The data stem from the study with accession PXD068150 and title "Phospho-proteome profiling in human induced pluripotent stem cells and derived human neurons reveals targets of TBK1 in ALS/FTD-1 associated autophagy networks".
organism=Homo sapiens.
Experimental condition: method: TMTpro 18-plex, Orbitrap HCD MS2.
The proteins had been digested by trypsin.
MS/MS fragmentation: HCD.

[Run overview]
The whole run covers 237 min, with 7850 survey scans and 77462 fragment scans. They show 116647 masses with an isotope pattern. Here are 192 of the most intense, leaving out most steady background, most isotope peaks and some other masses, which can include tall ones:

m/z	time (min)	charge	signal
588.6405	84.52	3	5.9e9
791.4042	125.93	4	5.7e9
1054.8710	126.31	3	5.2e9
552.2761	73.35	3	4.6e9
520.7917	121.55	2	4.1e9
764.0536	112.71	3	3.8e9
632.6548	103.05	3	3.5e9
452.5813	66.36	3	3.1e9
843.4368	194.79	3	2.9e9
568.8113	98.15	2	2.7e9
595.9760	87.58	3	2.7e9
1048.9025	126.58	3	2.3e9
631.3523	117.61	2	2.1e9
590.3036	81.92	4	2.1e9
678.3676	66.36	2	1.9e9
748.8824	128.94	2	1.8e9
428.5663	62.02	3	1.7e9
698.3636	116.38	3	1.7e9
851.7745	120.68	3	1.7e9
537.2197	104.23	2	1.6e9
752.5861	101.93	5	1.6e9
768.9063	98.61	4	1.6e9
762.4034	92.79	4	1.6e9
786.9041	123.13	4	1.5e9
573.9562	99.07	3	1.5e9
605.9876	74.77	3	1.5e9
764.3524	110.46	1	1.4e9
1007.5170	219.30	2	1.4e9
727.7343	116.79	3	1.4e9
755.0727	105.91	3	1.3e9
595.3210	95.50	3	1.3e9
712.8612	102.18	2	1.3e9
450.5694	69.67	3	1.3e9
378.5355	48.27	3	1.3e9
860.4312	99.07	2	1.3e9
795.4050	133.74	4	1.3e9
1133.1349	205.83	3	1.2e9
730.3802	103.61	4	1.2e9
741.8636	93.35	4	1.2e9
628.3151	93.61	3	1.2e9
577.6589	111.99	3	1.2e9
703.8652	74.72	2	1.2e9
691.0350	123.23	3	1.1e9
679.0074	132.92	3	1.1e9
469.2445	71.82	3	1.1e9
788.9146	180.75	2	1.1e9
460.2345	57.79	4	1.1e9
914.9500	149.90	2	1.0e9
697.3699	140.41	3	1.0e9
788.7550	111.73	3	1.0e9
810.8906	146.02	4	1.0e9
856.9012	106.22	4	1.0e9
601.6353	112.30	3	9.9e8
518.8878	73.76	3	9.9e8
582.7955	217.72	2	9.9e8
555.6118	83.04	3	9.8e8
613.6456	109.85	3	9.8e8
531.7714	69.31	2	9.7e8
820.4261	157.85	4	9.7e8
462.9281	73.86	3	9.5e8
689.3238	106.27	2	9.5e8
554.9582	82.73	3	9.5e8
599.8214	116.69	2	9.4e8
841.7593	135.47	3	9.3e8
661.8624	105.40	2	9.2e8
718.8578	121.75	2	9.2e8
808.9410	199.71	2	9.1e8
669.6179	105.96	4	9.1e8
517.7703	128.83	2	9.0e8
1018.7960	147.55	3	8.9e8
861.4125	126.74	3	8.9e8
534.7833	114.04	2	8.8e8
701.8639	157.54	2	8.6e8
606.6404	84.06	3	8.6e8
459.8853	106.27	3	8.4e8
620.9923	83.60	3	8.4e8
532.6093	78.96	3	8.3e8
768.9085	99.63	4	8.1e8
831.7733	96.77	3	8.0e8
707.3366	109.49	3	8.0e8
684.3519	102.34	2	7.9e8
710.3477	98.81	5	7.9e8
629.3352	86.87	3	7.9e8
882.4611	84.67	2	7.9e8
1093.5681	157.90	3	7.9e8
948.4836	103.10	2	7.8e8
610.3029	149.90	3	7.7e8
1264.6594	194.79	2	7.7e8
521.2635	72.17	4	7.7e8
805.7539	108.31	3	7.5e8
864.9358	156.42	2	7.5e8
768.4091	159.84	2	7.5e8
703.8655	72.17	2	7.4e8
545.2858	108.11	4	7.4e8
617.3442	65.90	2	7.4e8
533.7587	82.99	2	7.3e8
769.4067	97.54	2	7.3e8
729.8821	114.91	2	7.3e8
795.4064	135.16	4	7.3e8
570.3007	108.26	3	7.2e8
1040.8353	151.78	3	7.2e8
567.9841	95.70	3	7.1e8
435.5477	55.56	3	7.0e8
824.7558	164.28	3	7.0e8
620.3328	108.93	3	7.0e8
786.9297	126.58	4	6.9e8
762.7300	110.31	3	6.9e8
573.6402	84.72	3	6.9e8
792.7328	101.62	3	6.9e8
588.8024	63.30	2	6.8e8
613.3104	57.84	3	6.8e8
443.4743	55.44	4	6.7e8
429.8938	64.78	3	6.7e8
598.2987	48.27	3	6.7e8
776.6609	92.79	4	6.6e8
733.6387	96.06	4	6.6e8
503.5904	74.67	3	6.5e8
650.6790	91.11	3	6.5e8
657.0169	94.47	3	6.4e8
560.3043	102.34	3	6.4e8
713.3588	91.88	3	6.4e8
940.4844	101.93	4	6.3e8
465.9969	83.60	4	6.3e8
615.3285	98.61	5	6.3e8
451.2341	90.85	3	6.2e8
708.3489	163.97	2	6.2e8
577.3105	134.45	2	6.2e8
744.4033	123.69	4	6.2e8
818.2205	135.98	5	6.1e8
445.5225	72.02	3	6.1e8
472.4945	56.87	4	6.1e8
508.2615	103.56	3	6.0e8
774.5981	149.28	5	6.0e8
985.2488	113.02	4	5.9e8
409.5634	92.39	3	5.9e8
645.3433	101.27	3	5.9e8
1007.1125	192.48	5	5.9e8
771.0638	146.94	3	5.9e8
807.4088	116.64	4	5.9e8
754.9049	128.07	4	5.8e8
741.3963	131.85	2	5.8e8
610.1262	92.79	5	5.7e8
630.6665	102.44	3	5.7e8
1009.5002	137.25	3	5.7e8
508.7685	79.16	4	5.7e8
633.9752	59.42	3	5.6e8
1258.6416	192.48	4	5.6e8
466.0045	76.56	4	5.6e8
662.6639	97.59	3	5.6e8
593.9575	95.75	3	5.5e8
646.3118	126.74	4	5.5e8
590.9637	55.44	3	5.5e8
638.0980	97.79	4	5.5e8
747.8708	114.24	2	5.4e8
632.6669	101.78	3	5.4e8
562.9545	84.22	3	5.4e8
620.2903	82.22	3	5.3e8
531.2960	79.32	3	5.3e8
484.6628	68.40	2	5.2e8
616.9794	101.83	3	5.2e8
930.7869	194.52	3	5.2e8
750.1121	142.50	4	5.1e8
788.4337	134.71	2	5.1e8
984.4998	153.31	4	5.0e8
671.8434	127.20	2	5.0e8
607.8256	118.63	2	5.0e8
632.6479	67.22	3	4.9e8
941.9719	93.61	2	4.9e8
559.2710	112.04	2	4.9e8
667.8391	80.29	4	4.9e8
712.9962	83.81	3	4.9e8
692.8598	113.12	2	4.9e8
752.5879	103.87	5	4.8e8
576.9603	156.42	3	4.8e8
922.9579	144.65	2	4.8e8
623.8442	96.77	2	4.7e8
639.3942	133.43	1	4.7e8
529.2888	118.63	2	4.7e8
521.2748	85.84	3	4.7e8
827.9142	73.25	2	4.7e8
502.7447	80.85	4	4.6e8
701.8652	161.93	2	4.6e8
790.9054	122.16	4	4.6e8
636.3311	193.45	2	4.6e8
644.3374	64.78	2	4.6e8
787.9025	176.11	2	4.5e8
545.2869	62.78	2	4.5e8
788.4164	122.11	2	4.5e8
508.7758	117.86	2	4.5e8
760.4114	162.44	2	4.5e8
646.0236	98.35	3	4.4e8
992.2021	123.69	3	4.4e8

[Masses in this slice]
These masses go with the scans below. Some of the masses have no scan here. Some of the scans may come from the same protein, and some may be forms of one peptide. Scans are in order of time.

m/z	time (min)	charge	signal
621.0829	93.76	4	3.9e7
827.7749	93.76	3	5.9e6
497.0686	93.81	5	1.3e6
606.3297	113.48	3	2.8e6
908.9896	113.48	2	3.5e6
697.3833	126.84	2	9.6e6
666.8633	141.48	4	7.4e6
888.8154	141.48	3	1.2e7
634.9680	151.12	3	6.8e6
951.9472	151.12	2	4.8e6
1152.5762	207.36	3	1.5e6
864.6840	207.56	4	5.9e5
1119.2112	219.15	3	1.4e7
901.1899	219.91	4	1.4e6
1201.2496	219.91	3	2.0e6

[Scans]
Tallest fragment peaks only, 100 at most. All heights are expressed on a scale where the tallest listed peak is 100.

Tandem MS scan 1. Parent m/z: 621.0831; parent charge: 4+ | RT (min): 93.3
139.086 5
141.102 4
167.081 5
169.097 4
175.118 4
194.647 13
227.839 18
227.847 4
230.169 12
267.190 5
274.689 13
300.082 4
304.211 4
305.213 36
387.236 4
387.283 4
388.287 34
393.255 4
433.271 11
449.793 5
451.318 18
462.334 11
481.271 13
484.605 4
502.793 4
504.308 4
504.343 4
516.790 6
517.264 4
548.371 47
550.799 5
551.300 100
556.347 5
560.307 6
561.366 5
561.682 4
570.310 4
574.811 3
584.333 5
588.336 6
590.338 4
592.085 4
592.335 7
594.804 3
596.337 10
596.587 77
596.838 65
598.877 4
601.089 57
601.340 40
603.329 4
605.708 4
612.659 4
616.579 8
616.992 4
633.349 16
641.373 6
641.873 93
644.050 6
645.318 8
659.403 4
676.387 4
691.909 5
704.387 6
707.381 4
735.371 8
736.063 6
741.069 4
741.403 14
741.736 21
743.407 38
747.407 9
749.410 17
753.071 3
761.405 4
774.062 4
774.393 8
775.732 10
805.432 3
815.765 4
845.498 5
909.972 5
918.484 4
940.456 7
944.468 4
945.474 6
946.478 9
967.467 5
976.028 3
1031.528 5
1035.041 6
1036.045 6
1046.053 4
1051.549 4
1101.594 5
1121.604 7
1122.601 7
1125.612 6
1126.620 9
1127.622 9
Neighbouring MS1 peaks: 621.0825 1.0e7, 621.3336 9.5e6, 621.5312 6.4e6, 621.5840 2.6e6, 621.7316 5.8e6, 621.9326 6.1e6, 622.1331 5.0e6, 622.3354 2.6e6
Leading candidate: (tmtpro)-QAEATRAS(ph)PPRSPAEPK(tmtpro)
Est. probability: 95%
Other candidates: n/a
Fragment assignments: 274.69 [y(2)^2], 305.21 [tag ion], 433.27 [b(1)], 451.32 [y(1)], 481.27 [b(6)^2], 504.31 [b(2)], 516.79 [b(7)^2], 517.26 [b(11)^3], 548.37 [y(2)], 551.30 [b(8)-H3PO4^2], 596.59 [p-H3PO4^4], 596.84 [p-H3PO4^4 13C], 616.58 [p-H2O^4], 616.99 [y(14)^3], 633.35 [b(3)], 641.87 [y(9)^2], 645.32 [b(15)^3], 659.40 [y(3)-H2O], 676.39 [y(10)-H3PO4^2], 704.39 [b(4)], 805.43 [b(5)], 845.50 [y(5)], 918.48 [b(15)-H3PO4^2], 967.47 [b(15)^2], 976.03 [y(16)-H3PO4^2], 1101.59 [b(8)-H3PO4]

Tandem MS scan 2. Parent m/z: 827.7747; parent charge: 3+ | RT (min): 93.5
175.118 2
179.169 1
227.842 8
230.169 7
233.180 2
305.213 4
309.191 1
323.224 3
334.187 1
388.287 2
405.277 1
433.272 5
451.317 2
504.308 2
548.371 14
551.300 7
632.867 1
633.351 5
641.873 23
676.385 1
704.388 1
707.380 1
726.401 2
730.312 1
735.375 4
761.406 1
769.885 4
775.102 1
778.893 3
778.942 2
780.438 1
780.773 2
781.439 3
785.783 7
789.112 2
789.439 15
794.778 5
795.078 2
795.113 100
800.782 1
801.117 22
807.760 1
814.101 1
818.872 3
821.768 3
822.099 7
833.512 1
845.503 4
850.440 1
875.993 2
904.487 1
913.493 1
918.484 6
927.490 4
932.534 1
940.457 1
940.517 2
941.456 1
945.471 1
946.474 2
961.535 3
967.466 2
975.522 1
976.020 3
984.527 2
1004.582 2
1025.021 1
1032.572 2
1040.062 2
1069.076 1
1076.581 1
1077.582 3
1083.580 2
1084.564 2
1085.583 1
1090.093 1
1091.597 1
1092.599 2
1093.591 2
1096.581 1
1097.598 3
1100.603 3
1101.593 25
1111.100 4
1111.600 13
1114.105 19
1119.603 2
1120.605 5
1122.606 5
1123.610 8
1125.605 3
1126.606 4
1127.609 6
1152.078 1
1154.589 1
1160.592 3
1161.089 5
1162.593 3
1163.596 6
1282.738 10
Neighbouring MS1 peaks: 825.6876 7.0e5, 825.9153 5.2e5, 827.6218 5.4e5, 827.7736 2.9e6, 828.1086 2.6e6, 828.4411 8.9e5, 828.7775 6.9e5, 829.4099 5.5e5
The same neutral mass as scan 1, at another charge and at about the same time. Recurring here: that scan's b(2), b(3), b(4), b(15)^2, y(1), y(2), y(5) and y(9)^2.
Leading candidate: (tmtpro)-QAEATRAS(ph)PPRSPAEPK(tmtpro)
Est. probability: 99%
Other candidates: n/a
Fragment assignments: 305.21 [tag ion], 405.28 [a(1)], 433.27 [b(1)], 451.32 [y(1)], 504.31 [b(2)], 548.37 [y(2)], 551.30 [b(8)-H3PO4^2], 632.87 [y(9)-H2O^2], 633.35 [b(3)], 641.87 [y(9)^2], 676.39 [y(10)-H3PO4^2], 704.39 [b(4)], 726.40 [b(11)-H3PO4^2], 795.11 [p-H3PO4^3], 821.77 [p-H2O^3], 822.10 [p-NH3^3], 845.50 [y(5)], 875.99 [y(14)-H3PO4^2], 918.48 [b(15)-H3PO4^2], 932.53 [y(6)], 940.52 [y(15)-H3PO4^2], 961.54 [b(6)], 967.47 [b(15)^2], 1004.58 [a(7)], 1025.02 [y(16)^2], 1032.57 [b(7)], 1101.59 [b(8)-H3PO4], 1282.74 [y(9)]

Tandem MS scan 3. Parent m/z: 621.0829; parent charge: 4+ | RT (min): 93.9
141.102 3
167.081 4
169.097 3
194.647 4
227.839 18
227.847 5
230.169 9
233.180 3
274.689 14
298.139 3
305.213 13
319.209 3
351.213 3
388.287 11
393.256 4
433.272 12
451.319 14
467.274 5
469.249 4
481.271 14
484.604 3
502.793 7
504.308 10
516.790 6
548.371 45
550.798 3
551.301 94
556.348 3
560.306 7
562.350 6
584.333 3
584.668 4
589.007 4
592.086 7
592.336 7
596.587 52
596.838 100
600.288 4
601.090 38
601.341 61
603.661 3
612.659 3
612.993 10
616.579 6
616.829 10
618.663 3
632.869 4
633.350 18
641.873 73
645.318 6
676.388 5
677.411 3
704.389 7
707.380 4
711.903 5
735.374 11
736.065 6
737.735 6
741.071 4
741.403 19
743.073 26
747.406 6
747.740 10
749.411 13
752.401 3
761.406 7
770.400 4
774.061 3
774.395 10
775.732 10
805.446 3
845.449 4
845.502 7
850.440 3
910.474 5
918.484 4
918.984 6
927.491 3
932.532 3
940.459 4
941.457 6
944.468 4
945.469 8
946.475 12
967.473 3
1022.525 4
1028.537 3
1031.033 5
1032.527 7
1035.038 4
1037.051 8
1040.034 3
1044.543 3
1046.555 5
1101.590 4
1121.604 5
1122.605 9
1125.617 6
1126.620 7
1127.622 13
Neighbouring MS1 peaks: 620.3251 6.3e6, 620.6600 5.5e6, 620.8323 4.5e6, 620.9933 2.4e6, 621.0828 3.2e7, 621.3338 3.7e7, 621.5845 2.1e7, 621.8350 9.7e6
The same neutral mass as scan 2, in a different charge state and at about the same time. The peaks in common include that scan's b(3), b(4), b(15)^2, y(1), y(2), y(5), y(6) and y(9)^2.
Leading candidate: (tmtpro)-QAEATRAS(ph)PPRSPAEPK(tmtpro)
Est. probability: 98%
Other candidates: n/a
Fragment assignments: 274.69 [y(2)^2], 298.14 [int. PAE], 305.21 [tag ion], 351.21 [int. PPR], 433.27 [b(1)], 451.32 [y(1)], 481.27 [b(6)^2], 504.31 [b(2)], 516.79 [b(7)^2], 548.37 [y(2)], 551.30 [b(8)-H3PO4^2], 596.59 [p-H3PO4^4], 596.84 [p-H3PO4^4 13C], 600.29 [b(8)^2], 616.58 [p-H2O^4], 616.83 [p-NH3^4], 632.87 [y(9)-H2O^2], 633.35 [b(3)], 641.87 [y(9)^2], 645.32 [b(15)^3], 676.39 [y(10)-H3PO4^2], 677.41 [y(3)], 704.39 [b(4)], 711.90 [y(11)-H3PO4^2], 845.50 [y(5)], 918.48 [b(15)-H3PO4^2], 918.98 [b(15)-H3PO4^2 13C], 932.53 [y(6)], 967.47 [b(15)^2], 1101.59 [b(8)-H3PO4]

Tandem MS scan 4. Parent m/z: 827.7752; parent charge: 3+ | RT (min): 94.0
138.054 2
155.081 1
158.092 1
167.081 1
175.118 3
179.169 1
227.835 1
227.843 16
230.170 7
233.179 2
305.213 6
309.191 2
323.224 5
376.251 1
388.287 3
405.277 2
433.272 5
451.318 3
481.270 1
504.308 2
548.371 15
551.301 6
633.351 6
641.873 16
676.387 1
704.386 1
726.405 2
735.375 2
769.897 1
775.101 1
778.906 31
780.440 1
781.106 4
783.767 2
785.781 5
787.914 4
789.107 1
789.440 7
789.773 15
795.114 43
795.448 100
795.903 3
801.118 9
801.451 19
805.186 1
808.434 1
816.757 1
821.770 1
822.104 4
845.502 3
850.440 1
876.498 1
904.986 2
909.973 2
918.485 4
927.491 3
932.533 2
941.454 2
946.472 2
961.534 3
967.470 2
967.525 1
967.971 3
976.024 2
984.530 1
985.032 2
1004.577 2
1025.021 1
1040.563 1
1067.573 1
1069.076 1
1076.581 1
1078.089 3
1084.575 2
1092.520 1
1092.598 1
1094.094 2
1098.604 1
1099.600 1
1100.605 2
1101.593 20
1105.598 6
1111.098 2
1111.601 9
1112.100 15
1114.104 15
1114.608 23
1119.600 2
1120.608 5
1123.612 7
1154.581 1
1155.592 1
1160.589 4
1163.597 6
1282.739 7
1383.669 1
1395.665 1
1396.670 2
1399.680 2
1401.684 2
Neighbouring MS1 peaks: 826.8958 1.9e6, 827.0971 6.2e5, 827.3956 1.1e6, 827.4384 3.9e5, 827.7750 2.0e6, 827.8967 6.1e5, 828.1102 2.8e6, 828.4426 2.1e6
The same neutral mass as scan 1, at another charge. Shared peaks include that scan's b(3), b(4), b(6)^2, b(15)^2, y(1), y(2), y(5) and y(9)^2.
Leading candidate: (tmtpro)-QAEATRAS(ph)PPRSPAEPK(tmtpro)
Est. probability: 99%
Other candidates: n/a
Fragment assignments: 305.21 [tag ion], 405.28 [a(1)], 433.27 [b(1)], 451.32 [y(1)], 481.27 [b(6)^2], 504.31 [b(2)], 548.37 [y(2)], 551.30 [b(8)-H3PO4^2], 633.35 [b(3)], 641.87 [y(9)^2], 676.39 [y(10)-H3PO4^2], 704.39 [b(4)], 726.41 [b(11)-H3PO4^2], 795.11 [p-H3PO4^3], 795.45 [p-H3PO4^3 13C], 821.77 [p-H2O^3], 822.10 [p-NH3^3], 845.50 [y(5)], 918.49 [b(15)-H3PO4^2], 932.53 [y(6)], 961.53 [b(6)], 967.47 [b(15)^2], 967.97 [b(15)^2 13C], 1025.02 [y(16)^2], 1101.59 [b(8)-H3PO4], 1282.74 [y(9)]

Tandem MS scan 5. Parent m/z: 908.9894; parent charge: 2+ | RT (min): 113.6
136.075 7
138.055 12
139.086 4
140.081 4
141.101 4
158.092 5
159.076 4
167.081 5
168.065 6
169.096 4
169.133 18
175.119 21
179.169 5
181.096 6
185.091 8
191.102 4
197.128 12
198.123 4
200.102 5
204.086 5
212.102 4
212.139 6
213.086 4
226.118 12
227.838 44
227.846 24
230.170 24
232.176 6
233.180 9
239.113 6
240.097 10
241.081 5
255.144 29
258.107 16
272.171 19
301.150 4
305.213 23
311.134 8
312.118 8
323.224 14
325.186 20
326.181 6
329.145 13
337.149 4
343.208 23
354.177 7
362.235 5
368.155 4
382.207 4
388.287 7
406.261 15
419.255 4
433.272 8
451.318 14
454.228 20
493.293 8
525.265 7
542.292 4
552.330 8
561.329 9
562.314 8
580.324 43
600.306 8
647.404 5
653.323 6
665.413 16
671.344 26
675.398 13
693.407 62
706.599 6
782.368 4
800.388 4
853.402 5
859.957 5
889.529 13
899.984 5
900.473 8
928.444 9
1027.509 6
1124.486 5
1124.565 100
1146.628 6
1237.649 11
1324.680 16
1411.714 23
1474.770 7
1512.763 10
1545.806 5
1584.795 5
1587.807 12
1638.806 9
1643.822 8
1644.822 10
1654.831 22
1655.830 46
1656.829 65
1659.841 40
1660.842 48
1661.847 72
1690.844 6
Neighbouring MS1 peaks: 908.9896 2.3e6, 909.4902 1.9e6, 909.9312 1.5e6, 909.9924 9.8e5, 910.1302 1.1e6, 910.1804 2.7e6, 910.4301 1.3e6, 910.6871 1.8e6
Leading candidate: (tmtpro)-TSSIPVQEAQEAPR
Est. probability: 99%
Other candidates: n/a
Fragment assignments: 158.09 [y(1)-NH3], 175.12 [y(1)], 255.14 [y(2)-NH3], 272.17 [y(2)], 305.21 [tag ion], 311.13 [int. QEA-H2O], 325.19 [int. PVQ], 326.18 [y(3)-NH3], 329.15 [int. QEA], 343.21 [y(3)], 406.26 [b(1)], 454.23 [int. PVQE], 493.29 [b(2)], 525.27 [int. PVQEA], 552.33 [a(3)], 562.31 [b(3)-H2O], 580.32 [b(3)], 600.31 [y(5)], 653.32 [int. PVQEAQ], 665.41 [a(4)], 671.34 [y(6)], 675.40 [b(4)-H2O], 693.41 [b(4)], 800.39 [y(7)], 889.53 [b(6)], 899.98 [p-H2O^2], 900.47 [p-NH3^2], 928.44 [y(8)], 1027.51 [y(9)], 1124.57 [y(10)], 1146.63 [b(8)], 1237.65 [y(11)], 1324.68 [y(12)], 1411.71 [y(13)], 1474.77 [b(11)], 1545.81 [b(12)]

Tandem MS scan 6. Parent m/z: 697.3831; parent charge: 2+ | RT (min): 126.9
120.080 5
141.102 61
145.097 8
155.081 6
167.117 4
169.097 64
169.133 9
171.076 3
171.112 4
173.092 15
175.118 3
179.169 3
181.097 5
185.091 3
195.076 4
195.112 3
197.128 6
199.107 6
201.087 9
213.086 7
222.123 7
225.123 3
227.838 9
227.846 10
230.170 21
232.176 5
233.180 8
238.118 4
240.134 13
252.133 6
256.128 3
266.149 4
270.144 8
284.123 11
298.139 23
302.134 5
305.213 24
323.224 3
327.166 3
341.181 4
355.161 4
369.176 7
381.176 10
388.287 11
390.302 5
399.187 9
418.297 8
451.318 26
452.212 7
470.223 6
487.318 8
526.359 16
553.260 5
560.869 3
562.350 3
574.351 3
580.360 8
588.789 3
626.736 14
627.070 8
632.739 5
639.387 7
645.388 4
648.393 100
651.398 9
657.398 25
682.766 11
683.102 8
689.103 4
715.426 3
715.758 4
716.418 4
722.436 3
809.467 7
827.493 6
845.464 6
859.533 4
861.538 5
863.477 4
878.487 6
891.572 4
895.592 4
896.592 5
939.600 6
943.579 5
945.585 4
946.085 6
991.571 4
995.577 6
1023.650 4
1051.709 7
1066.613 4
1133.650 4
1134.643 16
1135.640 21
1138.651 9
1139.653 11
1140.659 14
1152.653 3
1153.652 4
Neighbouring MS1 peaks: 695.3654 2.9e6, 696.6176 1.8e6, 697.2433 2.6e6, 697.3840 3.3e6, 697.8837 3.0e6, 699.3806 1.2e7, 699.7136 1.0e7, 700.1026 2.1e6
Leading candidate: (tmtpro)-LS(ph)SAAEK(tmtpro)
Est. probability: 95%
Other candidates: n/a
Fragment assignments: 305.21 [tag ion], 390.30 [a(1)], 418.30 [b(1)], 451.32 [y(1)], 487.32 [b(2)-H3PO4], 562.35 [y(2)-H2O], 574.35 [b(3)-H3PO4], 580.36 [y(2)], 645.39 [b(4)-H3PO4], 648.39 [p-H3PO4^2], 651.40 [y(3)], 716.42 [b(5)-H3PO4], 722.44 [y(4)], 809.47 [y(5)], 845.46 [b(6)-H3PO4], 878.49 [y(6)-H3PO4]

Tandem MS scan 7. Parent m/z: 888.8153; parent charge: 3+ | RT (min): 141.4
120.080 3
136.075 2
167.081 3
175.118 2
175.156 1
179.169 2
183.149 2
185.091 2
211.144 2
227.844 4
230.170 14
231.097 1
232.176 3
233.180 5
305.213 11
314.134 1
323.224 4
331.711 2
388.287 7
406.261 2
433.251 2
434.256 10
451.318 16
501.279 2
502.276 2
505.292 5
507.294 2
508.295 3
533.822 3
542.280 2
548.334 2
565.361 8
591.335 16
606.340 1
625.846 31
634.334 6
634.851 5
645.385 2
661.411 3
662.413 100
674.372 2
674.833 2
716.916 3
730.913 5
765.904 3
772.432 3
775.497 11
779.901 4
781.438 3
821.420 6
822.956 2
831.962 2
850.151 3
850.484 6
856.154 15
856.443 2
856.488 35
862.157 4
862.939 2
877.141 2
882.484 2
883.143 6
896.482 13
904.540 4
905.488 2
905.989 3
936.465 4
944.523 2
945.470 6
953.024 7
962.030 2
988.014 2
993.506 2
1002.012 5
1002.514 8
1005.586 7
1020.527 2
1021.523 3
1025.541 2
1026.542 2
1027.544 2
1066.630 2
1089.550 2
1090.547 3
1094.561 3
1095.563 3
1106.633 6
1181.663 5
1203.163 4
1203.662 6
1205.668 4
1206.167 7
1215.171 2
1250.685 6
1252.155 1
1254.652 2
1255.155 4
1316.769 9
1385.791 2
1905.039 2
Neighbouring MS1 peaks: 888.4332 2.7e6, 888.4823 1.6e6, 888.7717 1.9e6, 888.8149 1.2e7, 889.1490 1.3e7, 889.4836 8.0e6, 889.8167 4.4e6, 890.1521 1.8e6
Leading candidate: (tmtpro)-EAEK(tmtpro)DS(ph)PLTTEIPNK(tmtpro)
Est. probability: 99%
Other candidates: n/a
Fragment assignments: 183.15 [int. PL-CO], 211.14 [int. PL], 231.10 [int. TE], 305.21 [tag ion], 331.71 [y(3)^2], 406.26 [a(1)], 434.26 [b(1)], 451.32 [y(1)], 505.29 [b(2)], 533.82 [b(4)^2], 542.28 [int. PLTTE], 548.33 [y(2)-NH3], 565.36 [y(2)], 591.34 [b(5)^2], 606.34 [a(3)], 625.85 [b(6)-H3PO4^2], 634.33 [b(3)], 645.39 [y(3)-NH3], 662.41 [y(3)], 674.37 [b(7)-H3PO4^2], 674.83 [b(6)^2], 730.91 [b(8)-H3PO4^2], 775.50 [y(4)], 779.90 [b(8)^2], 781.44 [b(9)-H3PO4^2], 821.42 [b(9)-H2O^2], 831.96 [b(10)-H3PO4^2], 856.15 [p-H3PO4^3], 856.49 [p-H3PO4^3 13C], 883.14 [p-NH3^3], 896.48 [b(11)-H3PO4^2], 904.54 [y(5)], 936.47 [b(11)-H2O^2], 945.47 [b(11)^2], 953.02 [b(12)-H3PO4^2], 993.51 [b(12)-NH3^2], 1002.01 [b(12)^2], 1002.51 [b(12)^2 13C], 1005.59 [y(6)], 1066.63 [b(4)], 1106.63 [y(7)], 1181.66 [b(5)], 1250.69 [b(6)-H3PO4], 1316.77 [y(9)], 1385.79 [y(10)-H3PO4], 1905.04 [b(12)-H3PO4]

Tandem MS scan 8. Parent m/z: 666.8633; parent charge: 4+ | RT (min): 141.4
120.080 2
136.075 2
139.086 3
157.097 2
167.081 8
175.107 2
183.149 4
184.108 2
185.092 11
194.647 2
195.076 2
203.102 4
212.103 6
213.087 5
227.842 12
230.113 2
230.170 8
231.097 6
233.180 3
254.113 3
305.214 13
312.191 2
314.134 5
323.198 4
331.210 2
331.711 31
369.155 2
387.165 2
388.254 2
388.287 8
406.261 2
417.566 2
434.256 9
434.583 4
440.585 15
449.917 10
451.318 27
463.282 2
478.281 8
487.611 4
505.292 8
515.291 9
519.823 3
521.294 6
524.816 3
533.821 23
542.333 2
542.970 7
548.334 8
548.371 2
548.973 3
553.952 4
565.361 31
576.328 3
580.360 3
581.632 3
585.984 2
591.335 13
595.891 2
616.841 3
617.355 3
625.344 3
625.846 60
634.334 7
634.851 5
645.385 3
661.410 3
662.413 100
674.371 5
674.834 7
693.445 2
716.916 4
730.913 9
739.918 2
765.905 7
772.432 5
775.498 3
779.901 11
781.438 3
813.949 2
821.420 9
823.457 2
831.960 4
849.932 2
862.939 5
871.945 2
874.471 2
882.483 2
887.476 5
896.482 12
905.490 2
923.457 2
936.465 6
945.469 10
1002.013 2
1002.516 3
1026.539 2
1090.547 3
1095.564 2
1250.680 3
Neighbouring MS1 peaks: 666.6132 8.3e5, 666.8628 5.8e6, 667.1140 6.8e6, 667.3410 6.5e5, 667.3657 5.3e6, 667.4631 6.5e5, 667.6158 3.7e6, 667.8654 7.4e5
The same neutral mass as scan 7, in a different charge state and at about the same time. The peaks in common include scan 7's b(8)^2, b(11)^2, b(12)^2, y(1), y(2), y(3), y(3)^2 and y(4).
Leading candidate: (tmtpro)-EAEK(tmtpro)DS(ph)PLTTEIPNK(tmtpro)
Est. probability: 99%
Other candidates: n/a
Fragment assignments: 175.11 [int. TT-CO], 184.11 [int. PN-CO], 185.09 [int. TT-H2O], 203.10 [int. TT], 212.10 [int. PN], 213.09 [int. TE-H2O], 231.10 [int. TE], 305.21 [tag ion], 312.19 [int. PLT], 323.20 [y(3)-NH3^2], 331.71 [y(3)^2], 388.25 [y(4)^2], 406.26 [a(1)], 434.26 [b(1)], 451.32 [y(1)], 505.29 [b(2)], 524.82 [b(4)-H2O^2], 533.82 [b(4)^2], 548.33 [y(2)-NH3], 565.36 [y(2)], 591.34 [b(5)^2], 625.85 [b(6)-H3PO4^2], 634.33 [b(3)], 645.39 [y(3)-NH3], 662.41 [y(3)], 674.37 [b(7)-H3PO4^2], 674.83 [b(6)^2], 730.91 [b(8)-H3PO4^2], 775.50 [y(4)], 779.90 [b(8)^2], 781.44 [b(9)-H3PO4^2], 821.42 [b(9)-H2O^2], 831.96 [b(10)-H3PO4^2], 871.95 [b(10)-H2O^2], 896.48 [b(11)-H3PO4^2], 936.47 [b(11)-H2O^2], 945.47 [b(11)^2], 1002.01 [b(12)^2], 1002.52 [b(12)^2 13C], 1250.68 [b(6)-H3PO4]

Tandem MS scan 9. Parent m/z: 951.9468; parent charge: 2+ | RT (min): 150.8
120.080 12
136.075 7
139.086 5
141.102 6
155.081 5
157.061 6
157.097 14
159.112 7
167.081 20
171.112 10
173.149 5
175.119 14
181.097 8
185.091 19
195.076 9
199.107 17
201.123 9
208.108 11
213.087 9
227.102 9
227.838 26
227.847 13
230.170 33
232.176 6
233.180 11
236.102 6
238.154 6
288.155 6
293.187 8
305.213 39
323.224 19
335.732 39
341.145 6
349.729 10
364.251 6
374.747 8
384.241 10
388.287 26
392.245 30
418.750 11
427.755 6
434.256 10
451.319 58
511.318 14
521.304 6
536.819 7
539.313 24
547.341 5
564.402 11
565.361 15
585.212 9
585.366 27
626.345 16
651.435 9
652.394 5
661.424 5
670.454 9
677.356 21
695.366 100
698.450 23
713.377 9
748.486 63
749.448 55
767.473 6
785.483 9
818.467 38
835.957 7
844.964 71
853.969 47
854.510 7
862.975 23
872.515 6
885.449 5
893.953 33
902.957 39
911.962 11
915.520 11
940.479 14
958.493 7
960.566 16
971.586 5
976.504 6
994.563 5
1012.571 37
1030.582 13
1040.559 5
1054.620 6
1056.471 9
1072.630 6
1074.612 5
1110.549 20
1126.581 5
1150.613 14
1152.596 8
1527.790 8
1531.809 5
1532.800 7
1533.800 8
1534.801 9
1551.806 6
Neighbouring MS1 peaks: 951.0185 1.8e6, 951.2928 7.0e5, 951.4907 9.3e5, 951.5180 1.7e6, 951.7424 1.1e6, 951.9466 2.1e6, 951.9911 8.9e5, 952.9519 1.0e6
Leading candidate: (tmtpro)-SFSS(ph)PPS(ph)PSNK(tmtpro)
Est. probability: 99%
Other candidates: n/a
Fragment assignments: 120.08 [imm. F], 305.21 [tag ion], 364.25 [a(1)], 392.25 [b(1)], 451.32 [y(1)], 511.32 [a(2)], 521.30 [b(2)-H2O], 539.31 [b(2)], 565.36 [y(2)], 626.35 [b(3)], 652.39 [y(3)], 695.37 [b(4)-H3PO4], 749.45 [y(4)], 818.47 [y(5)-H3PO4], 902.96 [p-H3PO4^2], 915.52 [y(6)-H3PO4], 1012.57 [y(7)-H3PO4], 1056.47 [b(7)-H3PO4], 1110.55 [y(7)]

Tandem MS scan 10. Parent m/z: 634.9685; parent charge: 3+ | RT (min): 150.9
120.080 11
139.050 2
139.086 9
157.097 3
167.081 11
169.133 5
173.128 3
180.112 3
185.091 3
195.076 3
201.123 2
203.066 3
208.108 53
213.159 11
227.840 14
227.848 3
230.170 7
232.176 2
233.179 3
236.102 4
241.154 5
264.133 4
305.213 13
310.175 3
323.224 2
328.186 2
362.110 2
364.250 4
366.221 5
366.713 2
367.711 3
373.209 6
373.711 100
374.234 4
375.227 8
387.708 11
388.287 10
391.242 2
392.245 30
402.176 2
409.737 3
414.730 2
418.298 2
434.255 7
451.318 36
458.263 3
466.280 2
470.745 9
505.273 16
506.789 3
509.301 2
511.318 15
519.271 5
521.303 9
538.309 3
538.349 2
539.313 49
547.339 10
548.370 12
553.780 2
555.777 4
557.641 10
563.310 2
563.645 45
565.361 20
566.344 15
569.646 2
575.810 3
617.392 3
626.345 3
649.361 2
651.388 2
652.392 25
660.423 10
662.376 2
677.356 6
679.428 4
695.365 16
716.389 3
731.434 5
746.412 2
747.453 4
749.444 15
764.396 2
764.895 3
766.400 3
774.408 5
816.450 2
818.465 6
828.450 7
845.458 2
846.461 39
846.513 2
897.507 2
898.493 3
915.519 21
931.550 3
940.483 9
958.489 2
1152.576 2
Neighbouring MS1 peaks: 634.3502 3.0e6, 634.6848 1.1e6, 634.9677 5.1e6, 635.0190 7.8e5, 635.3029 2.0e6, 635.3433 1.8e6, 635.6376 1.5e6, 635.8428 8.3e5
The same neutral mass as scan 9, at another charge and at about the same time. The peaks in common include scan 9's b(1), b(2), b(3), y(1), y(2), y(3) and y(4).
Leading candidate: (tmtpro)-SFSS(ph)PPS(ph)PSNK(tmtpro)
Est. probability: 99%
Other candidates: n/a
Fragment assignments: 120.08 [imm. F], 305.21 [tag ion], 362.11 [int. S(ph)PP], 364.25 [a(1)], 366.22 [y(4)-H2O^2], 366.71 [y(4)-NH3^2], 375.23 [y(4)^2], 392.25 [b(1)], 409.74 [y(5)-H3PO4^2], 451.32 [y(1)], 458.26 [y(6)-H3PO4^2], 506.79 [y(7)-H3PO4^2], 511.32 [a(2)], 521.30 [b(2)-H2O], 539.31 [b(2)], 555.78 [y(7)^2], 565.36 [y(2)], 626.35 [b(3)], 652.39 [y(3)], 695.37 [b(4)-H3PO4], 731.43 [y(4)-H2O], 749.44 [y(4)], 818.47 [y(5)-H3PO4], 915.52 [y(6)-H3PO4]

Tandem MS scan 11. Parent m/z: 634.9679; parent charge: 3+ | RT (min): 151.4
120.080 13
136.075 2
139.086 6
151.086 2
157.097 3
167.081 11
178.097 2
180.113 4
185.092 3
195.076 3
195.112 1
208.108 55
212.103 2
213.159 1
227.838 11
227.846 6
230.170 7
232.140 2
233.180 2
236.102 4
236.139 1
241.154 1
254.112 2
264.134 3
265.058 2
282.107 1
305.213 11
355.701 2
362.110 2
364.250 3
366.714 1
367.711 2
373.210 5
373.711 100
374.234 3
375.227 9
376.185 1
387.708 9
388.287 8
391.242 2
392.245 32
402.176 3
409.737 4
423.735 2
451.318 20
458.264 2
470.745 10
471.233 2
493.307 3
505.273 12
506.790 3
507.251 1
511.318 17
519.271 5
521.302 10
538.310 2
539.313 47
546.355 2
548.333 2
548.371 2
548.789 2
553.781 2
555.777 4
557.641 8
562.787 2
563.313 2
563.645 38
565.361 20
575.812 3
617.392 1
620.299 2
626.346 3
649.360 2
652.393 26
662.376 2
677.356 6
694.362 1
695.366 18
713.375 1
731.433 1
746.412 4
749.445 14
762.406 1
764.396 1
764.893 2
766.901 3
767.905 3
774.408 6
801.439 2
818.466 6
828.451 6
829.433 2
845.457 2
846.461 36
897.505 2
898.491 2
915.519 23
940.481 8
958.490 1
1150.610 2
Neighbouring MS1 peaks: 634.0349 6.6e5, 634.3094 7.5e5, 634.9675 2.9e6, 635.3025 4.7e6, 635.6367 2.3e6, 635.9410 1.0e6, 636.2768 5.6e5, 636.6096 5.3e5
The same precursor as scan 10. The peaks in common include scan 10's b(2), b(3), y(1), y(2), y(3), y(4), y(4)^2 and y(7)^2.
Leading candidate: (tmtpro)-SFSS(ph)PPS(ph)PSNK(tmtpro)
Est. probability: 99%
Other candidates: n/a
Fragment assignments: 120.08 [imm. F], 305.21 [tag ion], 362.11 [int. S(ph)PP], 364.25 [a(1)], 366.71 [y(4)-NH3^2], 375.23 [y(4)^2], 392.25 [b(1)], 409.74 [y(5)-H3PO4^2], 451.32 [y(1)], 458.26 [y(6)-H3PO4^2], 506.79 [y(7)-H3PO4^2], 507.25 [y(6)^2], 511.32 [a(2)], 521.30 [b(2)-H2O], 539.31 [b(2)], 548.33 [y(2)-NH3], 555.78 [y(7)^2], 565.36 [y(2)], 626.35 [b(3)], 652.39 [y(3)], 695.37 [b(4)-H3PO4], 731.43 [y(4)-H2O], 749.45 [y(4)], 818.47 [y(5)-H3PO4], 915.52 [y(6)-H3PO4]

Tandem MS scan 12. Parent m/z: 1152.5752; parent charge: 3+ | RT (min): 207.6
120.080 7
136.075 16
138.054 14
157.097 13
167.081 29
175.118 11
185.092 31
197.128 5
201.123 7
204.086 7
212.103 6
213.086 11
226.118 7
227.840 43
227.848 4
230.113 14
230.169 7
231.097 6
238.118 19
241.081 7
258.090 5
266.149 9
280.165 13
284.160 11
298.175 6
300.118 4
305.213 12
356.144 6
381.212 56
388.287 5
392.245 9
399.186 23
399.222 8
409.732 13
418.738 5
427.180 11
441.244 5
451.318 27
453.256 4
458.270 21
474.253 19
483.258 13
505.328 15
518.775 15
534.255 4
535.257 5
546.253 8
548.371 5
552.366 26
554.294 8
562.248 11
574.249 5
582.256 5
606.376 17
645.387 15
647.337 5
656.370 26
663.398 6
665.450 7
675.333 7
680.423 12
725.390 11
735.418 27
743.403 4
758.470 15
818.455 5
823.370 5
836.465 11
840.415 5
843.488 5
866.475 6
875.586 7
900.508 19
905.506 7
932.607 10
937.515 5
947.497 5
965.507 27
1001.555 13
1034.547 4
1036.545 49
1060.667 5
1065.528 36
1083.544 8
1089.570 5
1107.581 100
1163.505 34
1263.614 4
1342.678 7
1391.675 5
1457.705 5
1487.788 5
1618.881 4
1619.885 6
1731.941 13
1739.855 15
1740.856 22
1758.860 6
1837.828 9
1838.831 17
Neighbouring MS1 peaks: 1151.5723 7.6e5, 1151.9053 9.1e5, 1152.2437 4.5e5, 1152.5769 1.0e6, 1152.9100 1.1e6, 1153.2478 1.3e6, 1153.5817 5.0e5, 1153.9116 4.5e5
Leading candidate: (tmtpro)-SLTETEAAPSLTLPSVDYIPQDS(ph)PTPSVR
Est. probability: 98%
Other candidates: n/a
Fragment assignments: 136.08 [imm. Y], 175.12 [y(1)], 266.15 [int. PSV-H2O], 280.17 [y(5)^2], 284.16 [int. PSV], 298.18 [int. PSL], 305.21 [tag ion], 392.25 [b(1)], 399.19 [int. PSVD], 399.22 [int. PSLT], 441.24 [y(4)-NH3], 458.27 [y(4)], 505.33 [b(2)], 562.25 [int. PSVDY], 582.26 [y(10)^2], 606.38 [b(3)], 656.37 [y(6)], 675.33 [int. PSVDYI], 725.39 [y(7)-H3PO4], 735.42 [b(4)], 818.46 [b(5)-H2O], 823.37 [y(7)], 836.47 [b(5)], 840.42 [y(8)-H3PO4], 937.52 [a(6)], 947.50 [b(6)-H2O], 965.51 [b(6)], 1036.55 [b(7)], 1065.53 [y(10)-H3PO4], 1089.57 [b(8)-H2O], 1107.58 [b(8)], 1163.51 [y(10)], 1487.79 [b(12)-H2O], 1618.88 [b(13)], 1619.89 [b(13) 13C], 1739.86 [y(16)-H3PO4], 1740.86 [y(16)-H3PO4 13C], 1837.83 [y(16)], 1838.83 [y(16) 13C]

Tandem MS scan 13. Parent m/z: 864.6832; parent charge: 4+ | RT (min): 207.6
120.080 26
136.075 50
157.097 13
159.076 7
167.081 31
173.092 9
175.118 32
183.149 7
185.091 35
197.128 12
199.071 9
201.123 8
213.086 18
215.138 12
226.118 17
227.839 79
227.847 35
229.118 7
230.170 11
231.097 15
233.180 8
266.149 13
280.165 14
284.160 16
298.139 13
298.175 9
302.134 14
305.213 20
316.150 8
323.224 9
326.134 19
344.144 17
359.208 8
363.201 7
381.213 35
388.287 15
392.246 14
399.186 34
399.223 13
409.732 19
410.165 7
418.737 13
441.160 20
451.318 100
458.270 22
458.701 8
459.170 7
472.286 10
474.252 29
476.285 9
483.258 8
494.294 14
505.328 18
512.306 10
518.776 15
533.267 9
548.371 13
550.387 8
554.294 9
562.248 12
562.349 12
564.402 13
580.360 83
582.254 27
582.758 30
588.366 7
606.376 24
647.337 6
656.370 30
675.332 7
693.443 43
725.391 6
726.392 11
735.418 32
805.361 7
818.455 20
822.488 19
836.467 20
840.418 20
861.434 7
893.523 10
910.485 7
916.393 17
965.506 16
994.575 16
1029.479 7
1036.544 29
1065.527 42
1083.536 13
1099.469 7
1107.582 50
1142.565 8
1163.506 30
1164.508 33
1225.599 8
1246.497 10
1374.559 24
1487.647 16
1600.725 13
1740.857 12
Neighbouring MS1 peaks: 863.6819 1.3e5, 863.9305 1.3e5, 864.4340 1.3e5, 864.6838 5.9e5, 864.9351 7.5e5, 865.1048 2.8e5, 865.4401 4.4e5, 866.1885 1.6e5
Same neutral mass as scan 12, at another charge and at about the same time. Shared peaks include that scan's b(7), b(8), y(1), y(4), y(5)^2, y(6), y(10) and y(10)^2.
Leading candidate: (tmtpro)-SLTETEAAPSLTLPSVDYIPQDS(ph)PTPSVR
Est. probability: 98%
Other candidates: n/a
Fragment assignments: 136.08 [imm. Y], 175.12 [y(1)], 266.15 [int. PSV-H2O], 280.17 [y(5)^2], 284.16 [int. PSV], 298.18 [int. PSL], 302.13 [int. TEA], 305.21 [tag ion], 363.20 [y(7)-H3PO4^2], 392.25 [b(1)], 399.19 [int. PSVD], 399.22 [int. PSLT], 458.27 [y(4)], 505.33 [b(2)], 512.31 [int. PSLTL], 533.27 [y(10)-H3PO4^2], 562.25 [int. PSVDY], 582.25 [y(10)^2], 582.76 [y(10)^2 13C], 588.37 [b(3)-H2O], 606.38 [b(3)], 656.37 [y(6)], 675.33 [int. PSVDYI], 725.39 [y(7)-H3PO4], 735.42 [b(4)], 805.36 [y(7)-H2O], 818.46 [b(5)-H2O], 836.47 [b(5)], 840.42 [y(8)-H3PO4], 965.51 [b(6)], 1036.54 [b(7)], 1065.53 [y(10)-H3PO4], 1107.58 [b(8)], 1163.51 [y(10)], 1164.51 [y(10) 13C]

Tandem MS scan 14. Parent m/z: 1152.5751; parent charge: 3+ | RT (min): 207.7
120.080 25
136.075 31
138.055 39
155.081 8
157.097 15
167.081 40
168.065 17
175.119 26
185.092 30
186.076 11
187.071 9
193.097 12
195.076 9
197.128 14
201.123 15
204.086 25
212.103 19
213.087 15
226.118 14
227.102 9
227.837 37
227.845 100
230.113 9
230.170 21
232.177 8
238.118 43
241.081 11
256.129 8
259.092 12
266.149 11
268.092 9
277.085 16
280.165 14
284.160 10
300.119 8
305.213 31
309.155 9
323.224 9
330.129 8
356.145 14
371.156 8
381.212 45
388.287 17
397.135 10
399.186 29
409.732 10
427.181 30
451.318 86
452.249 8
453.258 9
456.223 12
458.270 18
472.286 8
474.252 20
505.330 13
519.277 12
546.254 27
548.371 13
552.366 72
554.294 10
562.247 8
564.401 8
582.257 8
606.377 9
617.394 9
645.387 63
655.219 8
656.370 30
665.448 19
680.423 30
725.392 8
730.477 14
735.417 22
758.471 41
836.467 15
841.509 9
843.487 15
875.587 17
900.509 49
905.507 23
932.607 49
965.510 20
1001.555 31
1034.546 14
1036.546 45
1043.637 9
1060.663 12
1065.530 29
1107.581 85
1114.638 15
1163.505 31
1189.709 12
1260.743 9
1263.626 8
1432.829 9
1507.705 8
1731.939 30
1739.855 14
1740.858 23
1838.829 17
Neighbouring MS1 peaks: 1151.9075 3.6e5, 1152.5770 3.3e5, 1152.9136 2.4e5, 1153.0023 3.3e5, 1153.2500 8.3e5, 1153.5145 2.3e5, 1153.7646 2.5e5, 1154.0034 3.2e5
The same neutral mass as scan 13, at another charge and at about the same time. Recurring here: scan 13's b(7), b(8), y(1), y(4), y(5)^2, y(6), y(10) and y(10)^2.
Leading candidate: (tmtpro)-SLTETEAAPSLTLPSVDYIPQDS(ph)PTPSVR
Est. probability: 98%
Other candidates: n/a
Fragment assignments: 136.08 [imm. Y], 175.12 [y(1)], 280.17 [y(5)^2], 305.21 [tag ion], 458.27 [y(4)], 505.33 [b(2)], 582.26 [y(10)^2], 606.38 [b(3)], 656.37 [y(6)], 725.39 [y(7)-H3PO4], 735.42 [b(4)], 836.47 [b(5)], 965.51 [b(6)], 1036.55 [b(7)], 1065.53 [y(10)-H3PO4], 1107.58 [b(8)], 1163.51 [y(10)], 1739.86 [y(16)-H3PO4], 1740.86 [y(16)-H3PO4 13C]

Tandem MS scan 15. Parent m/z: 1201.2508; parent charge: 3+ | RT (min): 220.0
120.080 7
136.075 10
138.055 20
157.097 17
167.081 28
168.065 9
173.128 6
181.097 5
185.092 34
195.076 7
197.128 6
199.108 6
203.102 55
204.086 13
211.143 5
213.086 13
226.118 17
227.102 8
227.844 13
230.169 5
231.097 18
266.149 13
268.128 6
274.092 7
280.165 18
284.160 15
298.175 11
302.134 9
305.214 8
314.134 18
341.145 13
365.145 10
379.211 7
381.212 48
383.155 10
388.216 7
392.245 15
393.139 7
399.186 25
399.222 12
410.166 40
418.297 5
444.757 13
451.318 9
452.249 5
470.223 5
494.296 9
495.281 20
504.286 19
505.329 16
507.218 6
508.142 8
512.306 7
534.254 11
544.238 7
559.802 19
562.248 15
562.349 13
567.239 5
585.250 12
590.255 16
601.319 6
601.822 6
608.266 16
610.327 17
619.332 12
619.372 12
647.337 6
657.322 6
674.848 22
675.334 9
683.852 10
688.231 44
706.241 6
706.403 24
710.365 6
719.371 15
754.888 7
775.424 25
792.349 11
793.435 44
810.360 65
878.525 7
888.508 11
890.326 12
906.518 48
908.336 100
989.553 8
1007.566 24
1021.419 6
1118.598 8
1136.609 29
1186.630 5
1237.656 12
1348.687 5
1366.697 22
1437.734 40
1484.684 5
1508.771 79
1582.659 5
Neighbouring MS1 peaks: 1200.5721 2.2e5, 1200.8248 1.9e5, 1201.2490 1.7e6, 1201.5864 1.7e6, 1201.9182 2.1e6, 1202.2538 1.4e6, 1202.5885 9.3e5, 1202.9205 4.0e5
Leading candidate: (tmtpro)-SLGGSSLTETEAAPSLTLPSVDYIPQDS(ph)PTPS
Est. probability: 80%
Other candidates: (tmtpro)-SLGGSSLTETEAAPSLTLPSVDYIPQDSPT(ph)PS [15%]
The peaks do not settle the modification site.
Fragment assignments (best match): 136.08 [imm. Y], 181.10 [int. PT-H2O], 185.09 [y(2)-H2O], 199.11 [int. PT], 203.10 [y(2)], 211.14 [int. LP], 213.09 [int. TE-H2O], 226.12 [int. PQ], 231.10 [int. TE], 266.15 [int. PSV-H2O], 280.17 [int. PSL-H2O], 284.16 [int. PSV], 298.18 [int. PSL], 302.13 [int. TEA], 305.21 [tag ion], 341.15 [int. PQD], 392.25 [b(1)], 399.19 [int. PSVD], 399.22 [int. PSLT], 470.22 [y(5)-H3PO4], 505.33 [b(2)], 508.14 [int. PQDS(ph)], 512.31 [int. PSLTL], 562.25 [int. PSVDY], 562.35 [b(3)], 585.25 [y(6)-H3PO4], 619.37 [b(4)], 675.33 [int. PSVDYI], 706.24 [int. PQDS(ph)PT], 706.40 [b(5)], 775.42 [b(6)-H2O], 793.44 [b(6)], 810.36 [y(8)-H3PO4], 878.53 [a(7)], 888.51 [b(7)-H2O], 890.33 [y(8)-H2O], 906.52 [b(7)], 908.34 [y(8)], 989.55 [b(8)-H2O], 1007.57 [b(8)], 1021.42 [y(9)], 1118.60 [b(9)-H2O], 1136.61 [b(9)], 1237.66 [b(10)], 1348.69 [b(11)-H2O], 1366.70 [b(11)], 1437.73 [b(12)], 1484.68 [y(14)-H3PO4], 1508.77 [b(13)], 1582.66 [y(14)]

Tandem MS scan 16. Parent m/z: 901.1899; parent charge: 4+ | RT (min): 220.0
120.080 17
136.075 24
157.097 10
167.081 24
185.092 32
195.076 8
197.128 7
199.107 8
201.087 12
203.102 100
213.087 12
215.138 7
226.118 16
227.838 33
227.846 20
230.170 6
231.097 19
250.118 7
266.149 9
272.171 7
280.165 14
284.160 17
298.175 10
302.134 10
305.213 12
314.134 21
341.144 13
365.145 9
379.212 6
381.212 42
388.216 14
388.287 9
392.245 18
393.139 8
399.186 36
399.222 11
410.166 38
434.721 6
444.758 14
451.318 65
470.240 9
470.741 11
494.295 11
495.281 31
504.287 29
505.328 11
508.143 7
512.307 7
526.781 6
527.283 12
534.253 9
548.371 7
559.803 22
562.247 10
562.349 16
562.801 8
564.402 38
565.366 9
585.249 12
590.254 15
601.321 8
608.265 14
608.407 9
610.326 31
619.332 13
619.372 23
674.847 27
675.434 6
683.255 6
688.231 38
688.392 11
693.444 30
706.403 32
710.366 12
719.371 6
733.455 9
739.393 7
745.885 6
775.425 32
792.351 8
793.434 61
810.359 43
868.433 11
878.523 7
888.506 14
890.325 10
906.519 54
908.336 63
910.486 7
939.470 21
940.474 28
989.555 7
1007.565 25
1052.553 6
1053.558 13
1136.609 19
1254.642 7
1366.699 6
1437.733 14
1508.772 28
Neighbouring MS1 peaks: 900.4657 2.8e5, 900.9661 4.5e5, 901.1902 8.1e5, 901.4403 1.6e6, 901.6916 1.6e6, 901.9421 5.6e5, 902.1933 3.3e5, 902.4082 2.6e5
Leading candidate: (tmtpro)-SLGGSSLTETEAAPSLTLPSVDYIPQDSPT(ph)PS
Est. probability: 50%
Other candidates: (tmtpro)-SLGGSSLTETEAAPSLTLPSVDYIPQDS(ph)PTPS [40%]
The peaks do not settle the modification site.
Fragment assignments (best match): 136.08 [imm. Y], 185.09 [y(2)-H2O], 203.10 [y(2)], 266.15 [int. PSV-H2O], 280.17 [int. PSL-H2O], 284.16 [int. PSV], 298.18 [int. PSL], 302.13 [int. TEA], 305.21 [tag ion], 341.14 [int. PQD], 392.25 [b(1)], 399.19 [int. PSVD], 399.22 [int. PSLT], 505.33 [b(2)], 512.31 [int. PSLTL], 562.25 [int. PSVDY], 562.35 [b(3)], 585.25 [y(6)-H3PO4], 619.37 [b(4)], 688.39 [b(5)-H2O], 706.40 [b(5)], 775.43 [b(6)-H2O], 793.43 [b(6)], 810.36 [y(8)-H3PO4], 878.52 [a(7)], 888.51 [b(7)-H2O], 890.33 [y(8)-H2O], 906.52 [b(7)], 908.34 [y(8)], 989.56 [b(8)-H2O], 1007.57 [b(8)], 1136.61 [b(9)], 1366.70 [b(11)], 1437.73 [b(12)], 1508.77 [b(13)]

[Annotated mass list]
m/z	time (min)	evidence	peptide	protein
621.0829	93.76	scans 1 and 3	(tmtpro)-QAEATRAS(ph)PPRSPAEPK(tmtpro)	C6orf132
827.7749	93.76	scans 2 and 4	(tmtpro)-QAEATRAS(ph)PPRSPAEPK(tmtpro)	C6orf132
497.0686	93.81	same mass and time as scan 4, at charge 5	(tmtpro)-QAEATRAS(ph)PPRSPAEPK(tmtpro)	C6orf132
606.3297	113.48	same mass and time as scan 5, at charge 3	(tmtpro)-TSSIPVQEAQEAPR	C6orf132
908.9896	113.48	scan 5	(tmtpro)-TSSIPVQEAQEAPR	C6orf132
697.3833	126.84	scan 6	(tmtpro)-LS(ph)SAAEK(tmtpro)	C6orf132
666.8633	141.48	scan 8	(tmtpro)-EAEK(tmtpro)DS(ph)PLTTEIPNK(tmtpro)	C6orf132
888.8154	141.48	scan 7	(tmtpro)-EAEK(tmtpro)DS(ph)PLTTEIPNK(tmtpro)	C6orf132
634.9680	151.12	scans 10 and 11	(tmtpro)-SFSS(ph)PPS(ph)PSNK(tmtpro)	C6orf132
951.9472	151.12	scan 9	(tmtpro)-SFSS(ph)PPS(ph)PSNK(tmtpro)	C6orf132
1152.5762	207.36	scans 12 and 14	(tmtpro)-SLTETEAAPSLTLPSVDYIPQDS(ph)PTPSVR	C6orf132
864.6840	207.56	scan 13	(tmtpro)-SLTETEAAPSLTLPSVDYIPQDS(ph)PTPSVR	C6orf132
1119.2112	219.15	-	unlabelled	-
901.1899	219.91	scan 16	(tmtpro)-SLGGSSLTETEAAPSLTLPSVDYIPQDSPT(ph)PS (site uncertain)	C6orf132
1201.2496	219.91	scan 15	(tmtpro)-SLGGSSLTETEAAPSLTLPSVDYIPQDS(ph)PTPS (site uncertain)	C6orf132

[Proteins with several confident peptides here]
- Scans 1, 2, 3, 4, 5, 6, 7, 8, 9, 10, 11, 12, 13, 14, 15 and 16: 7 peptides of Uncharacterized protein C6orf132 (C6orf132, Q5T0Z8). These scans cover residues 268-284, 312-325, 531-564, 574-580, 901-915 and 963-973 of its 1188 residues.